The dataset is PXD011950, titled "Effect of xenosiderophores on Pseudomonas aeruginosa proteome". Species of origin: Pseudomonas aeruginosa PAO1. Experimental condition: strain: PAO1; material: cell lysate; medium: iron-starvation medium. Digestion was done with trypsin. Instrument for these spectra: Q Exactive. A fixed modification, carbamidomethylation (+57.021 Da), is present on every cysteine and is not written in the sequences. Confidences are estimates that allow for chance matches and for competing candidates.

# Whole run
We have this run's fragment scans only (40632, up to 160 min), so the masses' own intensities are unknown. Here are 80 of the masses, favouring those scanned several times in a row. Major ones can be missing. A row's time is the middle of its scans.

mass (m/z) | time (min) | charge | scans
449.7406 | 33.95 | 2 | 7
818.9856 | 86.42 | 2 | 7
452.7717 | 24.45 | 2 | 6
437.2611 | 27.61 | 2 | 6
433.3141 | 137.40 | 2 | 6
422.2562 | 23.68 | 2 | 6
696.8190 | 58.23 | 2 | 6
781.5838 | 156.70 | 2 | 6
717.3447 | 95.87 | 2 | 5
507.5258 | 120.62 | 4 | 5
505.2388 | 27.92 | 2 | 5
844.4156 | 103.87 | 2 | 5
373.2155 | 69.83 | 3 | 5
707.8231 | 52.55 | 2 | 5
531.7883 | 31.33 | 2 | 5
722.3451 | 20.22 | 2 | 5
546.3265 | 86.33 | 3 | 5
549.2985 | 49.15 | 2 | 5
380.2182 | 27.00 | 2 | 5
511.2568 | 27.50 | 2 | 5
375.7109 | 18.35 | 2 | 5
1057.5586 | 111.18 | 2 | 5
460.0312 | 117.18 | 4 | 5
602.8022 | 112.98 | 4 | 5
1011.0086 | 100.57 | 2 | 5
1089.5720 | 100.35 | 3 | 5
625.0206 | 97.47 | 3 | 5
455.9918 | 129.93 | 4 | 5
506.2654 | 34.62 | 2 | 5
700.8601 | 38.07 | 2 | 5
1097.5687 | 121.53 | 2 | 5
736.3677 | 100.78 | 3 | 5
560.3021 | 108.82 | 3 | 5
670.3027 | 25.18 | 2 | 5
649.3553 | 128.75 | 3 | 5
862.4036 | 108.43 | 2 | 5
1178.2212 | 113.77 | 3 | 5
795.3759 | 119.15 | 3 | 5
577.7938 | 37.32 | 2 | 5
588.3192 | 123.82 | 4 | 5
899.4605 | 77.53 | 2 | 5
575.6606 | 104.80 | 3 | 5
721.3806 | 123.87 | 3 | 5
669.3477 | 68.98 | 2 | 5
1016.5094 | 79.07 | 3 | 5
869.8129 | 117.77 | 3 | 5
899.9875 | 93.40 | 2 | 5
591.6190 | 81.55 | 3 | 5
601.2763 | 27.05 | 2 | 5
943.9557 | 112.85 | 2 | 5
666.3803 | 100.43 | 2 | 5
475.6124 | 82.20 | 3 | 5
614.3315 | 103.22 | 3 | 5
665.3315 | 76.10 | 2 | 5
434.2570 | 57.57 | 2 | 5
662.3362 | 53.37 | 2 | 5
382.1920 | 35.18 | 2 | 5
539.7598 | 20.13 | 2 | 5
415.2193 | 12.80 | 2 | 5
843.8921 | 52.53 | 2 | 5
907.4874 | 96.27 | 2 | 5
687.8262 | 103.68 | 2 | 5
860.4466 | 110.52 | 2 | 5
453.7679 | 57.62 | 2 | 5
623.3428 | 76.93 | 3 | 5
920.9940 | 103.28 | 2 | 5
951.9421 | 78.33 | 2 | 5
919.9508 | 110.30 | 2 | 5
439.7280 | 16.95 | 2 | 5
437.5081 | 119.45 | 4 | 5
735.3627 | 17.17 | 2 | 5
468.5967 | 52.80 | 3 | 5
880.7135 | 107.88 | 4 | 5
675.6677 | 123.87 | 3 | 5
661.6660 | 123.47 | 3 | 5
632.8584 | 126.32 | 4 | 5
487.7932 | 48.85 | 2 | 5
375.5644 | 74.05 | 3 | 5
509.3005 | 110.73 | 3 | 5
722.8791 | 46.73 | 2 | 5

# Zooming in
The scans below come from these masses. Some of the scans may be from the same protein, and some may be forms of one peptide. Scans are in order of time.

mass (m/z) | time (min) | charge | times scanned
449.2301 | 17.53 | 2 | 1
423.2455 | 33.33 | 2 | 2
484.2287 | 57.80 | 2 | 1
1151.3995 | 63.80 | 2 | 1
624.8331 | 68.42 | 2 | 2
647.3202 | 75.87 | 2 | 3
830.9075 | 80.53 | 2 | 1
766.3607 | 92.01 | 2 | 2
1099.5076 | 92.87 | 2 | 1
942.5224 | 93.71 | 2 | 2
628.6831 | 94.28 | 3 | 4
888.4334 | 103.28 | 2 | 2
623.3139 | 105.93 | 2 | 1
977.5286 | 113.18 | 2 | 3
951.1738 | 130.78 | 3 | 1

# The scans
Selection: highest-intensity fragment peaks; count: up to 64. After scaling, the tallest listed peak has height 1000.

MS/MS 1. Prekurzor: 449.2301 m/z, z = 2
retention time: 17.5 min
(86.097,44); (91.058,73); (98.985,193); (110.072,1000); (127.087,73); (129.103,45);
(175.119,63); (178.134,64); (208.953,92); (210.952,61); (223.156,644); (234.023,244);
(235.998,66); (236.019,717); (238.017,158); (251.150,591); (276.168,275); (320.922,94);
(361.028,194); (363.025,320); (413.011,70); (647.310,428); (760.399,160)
Interpretation: HLGGQETR
Reliability: very strong, 99%
Annotation: 175.119 = y1 | 276.168 = y2 | 647.310 = y6 | 760.399 = y7 | 251.150 = b2 | 223.156 = a2 | 86.097 = Imm-L/I | 110.072 = Imm-H

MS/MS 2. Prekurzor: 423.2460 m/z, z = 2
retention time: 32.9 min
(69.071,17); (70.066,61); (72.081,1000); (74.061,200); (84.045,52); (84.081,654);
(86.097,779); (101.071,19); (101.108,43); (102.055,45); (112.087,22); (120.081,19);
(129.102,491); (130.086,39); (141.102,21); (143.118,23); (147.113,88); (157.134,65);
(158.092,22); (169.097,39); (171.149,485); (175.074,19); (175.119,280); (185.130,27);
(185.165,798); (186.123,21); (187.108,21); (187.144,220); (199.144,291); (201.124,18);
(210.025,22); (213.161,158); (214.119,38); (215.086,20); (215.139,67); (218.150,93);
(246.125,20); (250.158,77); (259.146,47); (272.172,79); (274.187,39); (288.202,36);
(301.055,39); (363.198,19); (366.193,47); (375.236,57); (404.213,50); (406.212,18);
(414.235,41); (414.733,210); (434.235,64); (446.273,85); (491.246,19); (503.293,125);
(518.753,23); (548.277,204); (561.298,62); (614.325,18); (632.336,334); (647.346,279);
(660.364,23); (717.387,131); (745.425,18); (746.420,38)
Interpretation: KGVDSLAR
Reliability: weak, 50%
Alternatives: KGVEGSIR [very weak, 35%]; another sequence or form [very weak, 15%]
Annotation for the leading candidate: 175.119 = y1 | 446.273 = y4 | 561.298 = y5 | 660.364 = y6 | 717.387 = y7 | 186.123 = b2 | 158.092 = y1-NH3 | 169.097 = b2-NH3 | 101.108 = a1 | 414.235 = prec-H2O++ | 414.733 = prec-NH3++ | 72.081 = Imm-V | 84.081 = Imm-K-NH3 | 86.097 = Imm-L/I | 112.087 = Imm-R-NH3

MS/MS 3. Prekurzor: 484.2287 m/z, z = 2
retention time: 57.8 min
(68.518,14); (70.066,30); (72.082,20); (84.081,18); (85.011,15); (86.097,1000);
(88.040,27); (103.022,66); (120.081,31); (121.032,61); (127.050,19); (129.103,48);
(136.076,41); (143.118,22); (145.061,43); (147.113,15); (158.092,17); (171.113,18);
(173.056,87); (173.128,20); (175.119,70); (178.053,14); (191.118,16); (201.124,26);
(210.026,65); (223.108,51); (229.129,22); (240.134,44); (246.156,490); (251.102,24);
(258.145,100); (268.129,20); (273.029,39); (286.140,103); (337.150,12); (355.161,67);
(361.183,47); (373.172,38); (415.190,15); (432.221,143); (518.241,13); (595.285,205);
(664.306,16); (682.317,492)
Interpretation: DGLSYADAR
Reliability: very strong, 99%
Annotation: 175.119 = y1 | 246.156 = y2 | 361.183 = y3 | 432.221 = y4 | 595.285 = y5 | 682.317 = y6 | 173.056 = b2 | 286.140 = b3 | 373.172 = b4 | 158.092 = y1-NH3 | 229.129 = y2-NH3 | 415.190 = y4-NH3 | 664.306 = y6-H2O | 268.129 = b3-H2O | 355.161 = b4-H2O | 88.040 = a1 | 145.061 = a2 | 258.145 = a3 | 143.118 = int(GL-CO) | 171.113 = int(GL) | 173.128 = int(LS-CO) | 201.124 = int(LS) | 223.108 = int(SY-CO) | 251.102 = int(SY) | 86.097 = Imm-L/I | 136.076 = Imm-Y

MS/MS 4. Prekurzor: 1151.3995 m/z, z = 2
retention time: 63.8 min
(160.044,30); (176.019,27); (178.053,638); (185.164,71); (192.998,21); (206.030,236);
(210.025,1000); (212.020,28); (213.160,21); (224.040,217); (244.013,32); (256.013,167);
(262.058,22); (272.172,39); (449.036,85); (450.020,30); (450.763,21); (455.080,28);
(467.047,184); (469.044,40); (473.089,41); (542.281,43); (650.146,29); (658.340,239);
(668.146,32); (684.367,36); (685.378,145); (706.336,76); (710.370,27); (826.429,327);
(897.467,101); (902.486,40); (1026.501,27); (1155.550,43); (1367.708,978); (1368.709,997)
Interpretation: not identified

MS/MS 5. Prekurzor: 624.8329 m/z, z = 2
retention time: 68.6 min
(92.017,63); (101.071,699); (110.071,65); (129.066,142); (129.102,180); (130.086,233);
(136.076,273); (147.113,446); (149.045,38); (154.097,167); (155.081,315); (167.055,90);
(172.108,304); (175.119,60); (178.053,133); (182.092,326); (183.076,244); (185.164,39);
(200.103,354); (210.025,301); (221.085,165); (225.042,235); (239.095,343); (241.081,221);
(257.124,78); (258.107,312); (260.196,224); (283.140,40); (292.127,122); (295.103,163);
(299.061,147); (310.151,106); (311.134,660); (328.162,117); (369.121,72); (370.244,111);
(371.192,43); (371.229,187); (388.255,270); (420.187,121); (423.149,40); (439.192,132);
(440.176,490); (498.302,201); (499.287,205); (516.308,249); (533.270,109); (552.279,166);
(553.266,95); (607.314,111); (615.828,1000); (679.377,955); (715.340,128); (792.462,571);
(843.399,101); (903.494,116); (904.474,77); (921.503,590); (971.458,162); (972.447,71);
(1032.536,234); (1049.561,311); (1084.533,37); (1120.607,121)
Interpretation: QAQELYQQLK
Reliability: very strong, 99%
Annotation: 147.113 = y1 | 260.196 = y2 | 388.255 = y3 | 516.308 = y4 | 679.377 = y5 | 792.462 = y6 | 921.503 = y7 | 1049.561 = y8 | 1120.607 = y9 | 200.103 = b2 | 328.162 = b3 | 129.102 = y1-H2O | 130.086 = y1-NH3 | 370.244 = y3-H2O | 371.229 = y3-NH3 | 498.302 = y4-H2O | 499.287 = y4-NH3 | 903.494 = y7-H2O | 904.474 = y7-NH3 | 1032.536 = y8-NH3 | 182.092 = b2-H2O | 183.076 = b2-NH3 | 310.151 = b3-H2O | 311.134 = b3-NH3 | 439.192 = b4-H2O | 440.176 = b4-NH3 | 552.279 = b5-H2O | 553.266 = b5-NH3 | 715.340 = b6-H2O | 843.399 = b7-H2O | 971.458 = b8-H2O | 972.447 = b8-NH3 | 1084.533 = b9-H2O | 101.071 = a1 | 172.108 = a2 | 615.828 = prec-H2O++ | 257.124 = int(QQ) | 258.107 = int(QE) | 292.127 = int(YQ) | 371.192 = int(QEL) | 420.187 = int(YQQ) | 533.270 = int(LYQQ) | 136.076 = Imm-Y

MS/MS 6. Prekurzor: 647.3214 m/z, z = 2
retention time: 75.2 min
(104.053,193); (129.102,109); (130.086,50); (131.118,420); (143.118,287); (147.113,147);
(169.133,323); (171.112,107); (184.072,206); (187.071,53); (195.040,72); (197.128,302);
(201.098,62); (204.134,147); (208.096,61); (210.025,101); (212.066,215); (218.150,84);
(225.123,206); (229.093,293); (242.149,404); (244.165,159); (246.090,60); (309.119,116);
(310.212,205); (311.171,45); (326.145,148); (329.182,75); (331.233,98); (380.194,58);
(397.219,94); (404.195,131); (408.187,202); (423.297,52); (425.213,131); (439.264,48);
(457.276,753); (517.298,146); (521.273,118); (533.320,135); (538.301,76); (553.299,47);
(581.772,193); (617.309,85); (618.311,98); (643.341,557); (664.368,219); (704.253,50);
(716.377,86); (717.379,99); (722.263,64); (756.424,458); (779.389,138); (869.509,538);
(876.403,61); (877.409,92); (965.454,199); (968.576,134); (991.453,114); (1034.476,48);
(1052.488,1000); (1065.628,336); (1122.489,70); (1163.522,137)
Interpretation: IQSGEDFGELAK
Reliability: very strong, 99%
Annotation: 147.113 = y1 | 218.150 = y2 | 331.233 = y3 | 517.298 = y5 | 664.368 = y6 | 779.389 = y7 | 965.454 = y9 | 1052.488 = y10 | 242.149 = b2 | 329.182 = b3 | 129.102 = y1-H2O | 130.086 = y1-NH3 | 1034.476 = y10-H2O | 1163.522 = y11-NH3 | 581.772 = y11-H2O++ | 225.123 = b2-NH3 | 311.171 = b3-H2O
Another precursor seems to contribute: NNPVLIGEPGVGK/2 at m/z 647.36, with 204.134 = y2 | 229.093 = b2 | 326.145 = b3 | 425.213 = b4 | 457.276 = y5 | 538.301 = b5 | 643.341 = y7 | 756.424 = y8 | 869.509 = y9 | 968.576 = y10 | 1065.628 = y11

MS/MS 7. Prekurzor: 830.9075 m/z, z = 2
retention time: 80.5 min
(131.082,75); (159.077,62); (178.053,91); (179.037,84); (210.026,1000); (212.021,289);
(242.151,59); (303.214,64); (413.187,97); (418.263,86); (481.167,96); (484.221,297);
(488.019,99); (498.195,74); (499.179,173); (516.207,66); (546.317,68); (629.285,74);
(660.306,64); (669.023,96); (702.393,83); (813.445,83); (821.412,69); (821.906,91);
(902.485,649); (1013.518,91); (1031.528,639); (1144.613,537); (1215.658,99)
Interpretation: SAGDNALEGGEIGWRK with an M+1 precursor
Reliability: strong, 90%
Annotation: 303.214 = y2 | 546.317 = y4 | 902.485 = y8 | 1031.528 = y9 | 1144.613 = y10 | 1215.658 = y11 | 159.077 = b2 | 516.207 = b6 | 629.285 = b7 | 1013.518 = y9-H2O | 498.195 = b6-H2O | 499.179 = b6-NH3 | 131.082 = a2 | 821.412 = prec-H2O++ | 821.906 = prec-NH3++

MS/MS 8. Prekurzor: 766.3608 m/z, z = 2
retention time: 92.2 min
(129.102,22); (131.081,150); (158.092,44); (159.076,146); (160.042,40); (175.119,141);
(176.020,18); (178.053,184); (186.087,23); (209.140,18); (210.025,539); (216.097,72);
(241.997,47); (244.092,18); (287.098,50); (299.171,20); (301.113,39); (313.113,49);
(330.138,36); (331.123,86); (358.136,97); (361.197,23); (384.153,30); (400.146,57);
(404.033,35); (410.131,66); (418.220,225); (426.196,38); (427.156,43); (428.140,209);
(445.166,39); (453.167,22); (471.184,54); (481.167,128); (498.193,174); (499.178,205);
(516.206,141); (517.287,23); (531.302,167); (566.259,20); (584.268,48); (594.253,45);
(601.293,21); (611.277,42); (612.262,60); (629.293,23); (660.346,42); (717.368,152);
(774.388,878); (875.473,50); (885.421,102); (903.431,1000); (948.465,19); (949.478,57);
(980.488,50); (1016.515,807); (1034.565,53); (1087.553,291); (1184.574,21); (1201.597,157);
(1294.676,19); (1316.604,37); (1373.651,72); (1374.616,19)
Interpretation: SAGDNALEGGEIGWR
Reliability: very strong, 99%
Annotation: 175.119 = y1 | 361.197 = y2 | 418.220 = y3 | 531.302 = y4 | 660.346 = y5 | 717.368 = y6 | 774.388 = y7 | 903.431 = y8 | 1016.515 = y9 | 1087.553 = y10 | 1201.597 = y11 | 1373.651 = y13 | 159.076 = b2 | 216.097 = b3 | 331.123 = b4 | 445.166 = b5 | 516.206 = b6 | 629.293 = b7 | 158.092 = y1-NH3 | 885.421 = y8-H2O | 1184.574 = y11-NH3 | 313.113 = b4-H2O | 427.156 = b5-H2O | 428.140 = b5-NH3 | 498.193 = b6-H2O | 499.178 = b6-NH3 | 611.277 = b7-H2O | 612.262 = b7-NH3 | 131.081 = a2 | 601.293 = a7 | 186.087 = int(NA) | 244.092 = int(AGD) | 287.098 = int(GDN) | 299.171 = int(NAL) | 301.113 = int(DNA) | 358.136 = int(AGDN)

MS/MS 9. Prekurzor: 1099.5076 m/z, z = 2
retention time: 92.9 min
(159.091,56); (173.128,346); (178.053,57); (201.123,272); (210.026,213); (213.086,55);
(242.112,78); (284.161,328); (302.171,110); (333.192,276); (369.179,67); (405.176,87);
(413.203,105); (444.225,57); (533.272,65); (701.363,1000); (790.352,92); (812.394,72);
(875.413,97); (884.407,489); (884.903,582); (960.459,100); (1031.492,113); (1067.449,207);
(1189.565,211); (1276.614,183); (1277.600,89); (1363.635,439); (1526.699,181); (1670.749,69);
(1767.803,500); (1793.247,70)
Interpretation: SITEPGSYSSGTAMQPAAEWK
Reliability: very strong, 99%
Annotation: 333.192 = y2 | 533.272 = y4 | 701.363 = y6 | 960.459 = y8 | 1031.492 = y9 | 1189.565 = y11 | 1276.614 = y12 | 1363.635 = y13 | 1526.699 = y14 | 1670.749 = y16 | 1767.803 = y17 | 884.407 = y17++ | 201.123 = b2 | 302.171 = b3 | 444.225 = y3-H2O | 812.394 = y7-NH3 | 284.161 = b3-H2O | 413.203 = b4-H2O | 173.128 = a2 | 242.112 = int(PGS) | 369.179 = int(PAAE) | 405.176 = int(PGSY) | 159.091 = Imm-W | 884.903 = y17++ isotope

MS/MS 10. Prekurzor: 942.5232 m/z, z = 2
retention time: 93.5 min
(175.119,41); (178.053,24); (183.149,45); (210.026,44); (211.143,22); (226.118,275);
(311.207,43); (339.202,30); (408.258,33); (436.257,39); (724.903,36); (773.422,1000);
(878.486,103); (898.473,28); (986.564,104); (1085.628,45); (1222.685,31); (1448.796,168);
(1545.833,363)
Interpretation: GAPLPPEHVLTQQVLER
Reliability: very strong, 99%
Annotation: 175.119 = y1 | 986.564 = y8 | 1085.628 = y9 | 1222.685 = y10 | 1448.796 = y12 | 724.903 = y12++ | 1545.833 = y13 | 773.422 = y13++ | 878.486 = y15++ | 226.118 = b3 | 339.202 = b4 | 436.257 = b5 | 898.473 = b9 | 311.207 = a4 | 408.258 = a5 | 183.149 = int(PL-CO) | 211.143 = int(PL)

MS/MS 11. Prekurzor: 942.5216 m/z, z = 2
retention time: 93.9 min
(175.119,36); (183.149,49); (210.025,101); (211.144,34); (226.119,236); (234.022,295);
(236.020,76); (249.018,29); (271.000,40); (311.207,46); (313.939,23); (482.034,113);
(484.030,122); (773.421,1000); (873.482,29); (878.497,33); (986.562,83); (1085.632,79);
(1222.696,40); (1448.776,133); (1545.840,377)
The same precursor as scan 10 and at about the same time. The peaks in common include scan 10's y1, y8, y9, y10, y12, y13, y13++ and y15++.
Interpretation: GAPLPPEHVLTQQVLER
Reliability: very strong, 99%
Annotation: 175.119 = y1 | 873.482 = y7 | 986.562 = y8 | 1085.632 = y9 | 1222.696 = y10 | 1448.776 = y12 | 1545.840 = y13 | 773.421 = y13++ | 878.497 = y15++ | 226.119 = b3 | 183.149 = int(PL-CO) | 211.144 = int(PL)

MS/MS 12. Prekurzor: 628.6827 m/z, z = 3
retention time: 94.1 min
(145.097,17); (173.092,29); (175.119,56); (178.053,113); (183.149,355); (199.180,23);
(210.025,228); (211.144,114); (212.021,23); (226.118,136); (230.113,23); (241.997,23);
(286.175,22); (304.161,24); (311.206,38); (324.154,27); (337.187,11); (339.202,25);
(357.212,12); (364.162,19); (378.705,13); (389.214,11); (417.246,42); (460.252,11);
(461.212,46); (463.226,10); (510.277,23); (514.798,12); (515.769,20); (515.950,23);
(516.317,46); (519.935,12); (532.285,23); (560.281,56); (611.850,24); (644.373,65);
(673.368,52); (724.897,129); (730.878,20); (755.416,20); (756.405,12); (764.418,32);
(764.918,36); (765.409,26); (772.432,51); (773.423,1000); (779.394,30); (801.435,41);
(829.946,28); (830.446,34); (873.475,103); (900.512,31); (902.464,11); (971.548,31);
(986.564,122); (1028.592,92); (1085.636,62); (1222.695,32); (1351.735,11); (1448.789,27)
Same neutral mass as scan 11, at another charge and at about the same time. Recurring here: that scan's b3, y1, y7, y8, y9, y10, y12 and y13++.
Interpretation: GAPLPPEHVLTQQVLER
Reliability: very strong, 99%
Annotation: 175.119 = y1 | 304.161 = y2 | 417.246 = y3 | 516.317 = y4 | 644.373 = y5 | 772.432 = y6 | 873.475 = y7 | 986.564 = y8 | 1085.636 = y9 | 1222.695 = y10 | 611.850 = y10++ | 1351.735 = y11 | 1448.789 = y12 | 724.897 = y12++ | 773.423 = y13++ | 226.118 = b3 | 339.202 = b4 | 764.418 = y13-H2O++ | 764.918 = y13-NH3++ | 311.206 = a4 | 183.149 = int(PL-CO) | 211.144 = int(PL) | 230.113 = int(TQ) | 324.154 = int(PPE) | 364.162 = int(PEH) | 461.212 = int(PPEH) | 560.281 = int(PPEHV) | 673.368 = int(PPEHVL)

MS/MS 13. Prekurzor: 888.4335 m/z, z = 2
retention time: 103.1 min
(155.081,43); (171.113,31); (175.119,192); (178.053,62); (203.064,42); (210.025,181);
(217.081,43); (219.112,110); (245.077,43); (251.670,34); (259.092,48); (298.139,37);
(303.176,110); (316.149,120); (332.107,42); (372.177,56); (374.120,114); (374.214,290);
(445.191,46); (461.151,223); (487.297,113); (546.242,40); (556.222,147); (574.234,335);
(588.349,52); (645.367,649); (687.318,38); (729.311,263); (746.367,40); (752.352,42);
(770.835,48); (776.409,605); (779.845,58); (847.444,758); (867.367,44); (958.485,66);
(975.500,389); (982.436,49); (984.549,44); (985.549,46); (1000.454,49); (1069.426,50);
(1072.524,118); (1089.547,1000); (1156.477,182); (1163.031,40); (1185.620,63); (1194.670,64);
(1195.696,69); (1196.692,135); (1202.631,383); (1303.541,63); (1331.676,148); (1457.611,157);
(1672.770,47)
Interpretation: ISDEELNQAMGTIAQR
Reliability: very strong, 99%
Annotation: 175.119 = y1 | 303.176 = y2 | 374.214 = y3 | 487.297 = y4 | 588.349 = y5 | 645.367 = y6 | 776.409 = y7 | 847.444 = y8 | 975.500 = y9 | 1089.547 = y10 | 1202.631 = y11 | 1331.676 = y12 | 316.149 = b3 | 445.191 = b4 | 574.234 = b5 | 687.318 = b6 | 1000.454 = b9 | 958.485 = y9-NH3 | 1072.524 = y10-NH3 | 298.139 = b3-H2O | 556.222 = b5-H2O | 982.436 = b9-H2O | 546.242 = a5 | 203.064 = int(SD) | 217.081 = int(DE-CO) | 245.077 = int(DE) | 259.092 = int(EE) | 332.107 = int(SDE) | 372.177 = int(EEL) | 374.120 = int(DEE) | 461.151 = int(SDEE)
Another precursor seems to contribute: FATPGFSSDDADDLYR/2 at m/z 888.89, with 219.112 = b2 | 752.352 = y6 | 1156.477 = y10 | 1303.541 = y11 | 1457.611 = y13

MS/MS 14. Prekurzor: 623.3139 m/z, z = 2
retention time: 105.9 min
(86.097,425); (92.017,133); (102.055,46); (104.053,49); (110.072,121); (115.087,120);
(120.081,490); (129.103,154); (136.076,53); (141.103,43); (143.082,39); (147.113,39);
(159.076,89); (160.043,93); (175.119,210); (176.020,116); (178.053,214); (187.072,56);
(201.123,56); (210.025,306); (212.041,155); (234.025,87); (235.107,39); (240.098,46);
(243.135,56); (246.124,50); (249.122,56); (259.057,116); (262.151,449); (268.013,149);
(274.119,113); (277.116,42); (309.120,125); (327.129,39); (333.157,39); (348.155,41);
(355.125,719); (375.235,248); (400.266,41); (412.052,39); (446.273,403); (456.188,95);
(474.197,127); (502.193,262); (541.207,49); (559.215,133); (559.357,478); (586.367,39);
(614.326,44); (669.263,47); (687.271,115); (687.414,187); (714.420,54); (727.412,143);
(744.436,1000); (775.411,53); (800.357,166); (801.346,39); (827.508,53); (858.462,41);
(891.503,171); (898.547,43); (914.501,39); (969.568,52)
Interpretation: [Gln->pyro-Glu]-QGADFGQLAISR
Reliability: very strong, 99%
Annotation: 175.119 = y1 | 262.151 = y2 | 375.235 = y3 | 446.273 = y4 | 559.357 = y5 | 687.414 = y6 | 744.436 = y7 | 891.503 = y8 | 240.098 = b3 | 355.125 = b4 | 502.193 = b5 | 559.215 = b6 | 687.271 = b7 | 800.357 = b8 | 727.412 = y7-NH3 | 541.207 = b6-H2O | 669.263 = b7-H2O | 327.129 = a4 | 474.197 = a5 | 159.076 = int(AD-CO) | 187.072 = int(AD) | 201.123 = int(IS) | 333.157 = int(FGQ) | 86.097 = Imm-L/I | 120.081 = Imm-F

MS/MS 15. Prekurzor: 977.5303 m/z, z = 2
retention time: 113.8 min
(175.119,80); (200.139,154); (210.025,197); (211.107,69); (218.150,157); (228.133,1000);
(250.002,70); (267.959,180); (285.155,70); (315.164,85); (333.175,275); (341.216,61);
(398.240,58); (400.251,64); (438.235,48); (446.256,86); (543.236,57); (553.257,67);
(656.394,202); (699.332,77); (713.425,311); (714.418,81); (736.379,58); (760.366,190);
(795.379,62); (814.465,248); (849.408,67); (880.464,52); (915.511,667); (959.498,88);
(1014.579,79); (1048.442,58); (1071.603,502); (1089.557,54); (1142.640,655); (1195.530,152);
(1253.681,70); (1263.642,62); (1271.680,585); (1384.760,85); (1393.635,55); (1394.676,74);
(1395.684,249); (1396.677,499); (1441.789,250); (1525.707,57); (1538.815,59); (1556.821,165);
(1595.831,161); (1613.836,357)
Interpretation: no peptide assigned

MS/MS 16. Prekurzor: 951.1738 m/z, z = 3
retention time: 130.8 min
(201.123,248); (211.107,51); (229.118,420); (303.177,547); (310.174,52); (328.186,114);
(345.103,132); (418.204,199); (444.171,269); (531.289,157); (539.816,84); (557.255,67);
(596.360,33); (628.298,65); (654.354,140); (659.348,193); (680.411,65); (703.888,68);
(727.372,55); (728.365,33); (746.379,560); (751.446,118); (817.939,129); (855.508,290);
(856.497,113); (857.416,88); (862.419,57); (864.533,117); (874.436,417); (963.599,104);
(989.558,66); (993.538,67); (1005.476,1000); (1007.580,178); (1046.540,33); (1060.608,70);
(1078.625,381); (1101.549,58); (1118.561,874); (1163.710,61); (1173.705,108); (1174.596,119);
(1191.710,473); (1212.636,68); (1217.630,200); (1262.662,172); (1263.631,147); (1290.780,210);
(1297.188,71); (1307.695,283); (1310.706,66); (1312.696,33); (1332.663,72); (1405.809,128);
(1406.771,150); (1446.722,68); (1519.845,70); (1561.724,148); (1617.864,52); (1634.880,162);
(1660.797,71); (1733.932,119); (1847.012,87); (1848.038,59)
Interpretation: EVVPLDRVVAIVDNDVIMQSQLDQR
Reliability: very strong, 99%
Annotation: 303.177 = y2 | 418.204 = y3 | 531.289 = y4 | 659.348 = y5 | 746.379 = y6 | 874.436 = y7 | 1005.476 = y8 | 1118.561 = y9 | 1217.630 = y10 | 1332.663 = y11 | 1561.724 = y13 | 1660.797 = y14 | 1262.662 = y22++ | 229.118 = b2 | 328.186 = b3 | 1007.580 = b9 | 1078.625 = b10 | 539.816 = b10++ | 1191.710 = b11 | 596.360 = b11++ | 1290.780 = b12 | 1405.809 = b13 | 1519.845 = b14 | 1634.880 = b15 | 817.939 = b15++ | 1733.932 = b16 | 1847.012 = b17 | 728.365 = y6-H2O | 857.416 = y7-NH3 | 211.107 = b2-H2O | 310.174 = b3-H2O | 1060.608 = b10-H2O | 1173.705 = b11-H2O | 201.123 = a2 | 1163.710 = a11 | 345.103 = int(DND) | 444.171 = int(VDND) | 680.411 = int(PLDRVV)

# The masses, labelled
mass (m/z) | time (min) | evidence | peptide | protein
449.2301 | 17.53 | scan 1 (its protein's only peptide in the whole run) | HLGGQETR | rsmG (rests on one peptide)
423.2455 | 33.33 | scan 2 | KGVDSLAR (only a guess) | Probable amidotransferase (Q9I2Z5), if the peptide is right
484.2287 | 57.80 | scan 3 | DGLSYADAR | surA
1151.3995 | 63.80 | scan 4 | unknown | -
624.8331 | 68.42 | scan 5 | QAQELYQQLK | surA
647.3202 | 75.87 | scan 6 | IQSGEDFGELAK | surA
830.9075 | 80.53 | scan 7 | SAGDNALEGGEIGWRK with an M+1 precursor | surA
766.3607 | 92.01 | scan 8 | SAGDNALEGGEIGWR | surA
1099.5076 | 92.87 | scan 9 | SITEPGSYSSGTAMQPAAEWK | lpxD
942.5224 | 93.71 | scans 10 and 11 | GAPLPPEHVLTQQVLER | surA
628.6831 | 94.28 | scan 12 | GAPLPPEHVLTQQVLER | surA
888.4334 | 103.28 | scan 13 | ISDEELNQAMGTIAQR | surA
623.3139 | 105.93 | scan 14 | [Gln->pyro-Glu]-QGADFGQLAISR | surA
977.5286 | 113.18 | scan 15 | unknown | -
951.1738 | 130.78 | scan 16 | EVVPLDRVVAIVDNDVIMQSQLDQR | surA

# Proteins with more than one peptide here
- Scans 3, 5, 6, 7, 8, 10, 11, 12, 13, 14 and 16: 9 peptides of Chaperone SurA (surA, Q9I5U3). These scans cover residues 13-37, 49-65, 83-98, 113-121, 190-227 and 305-316 of its 417 residues.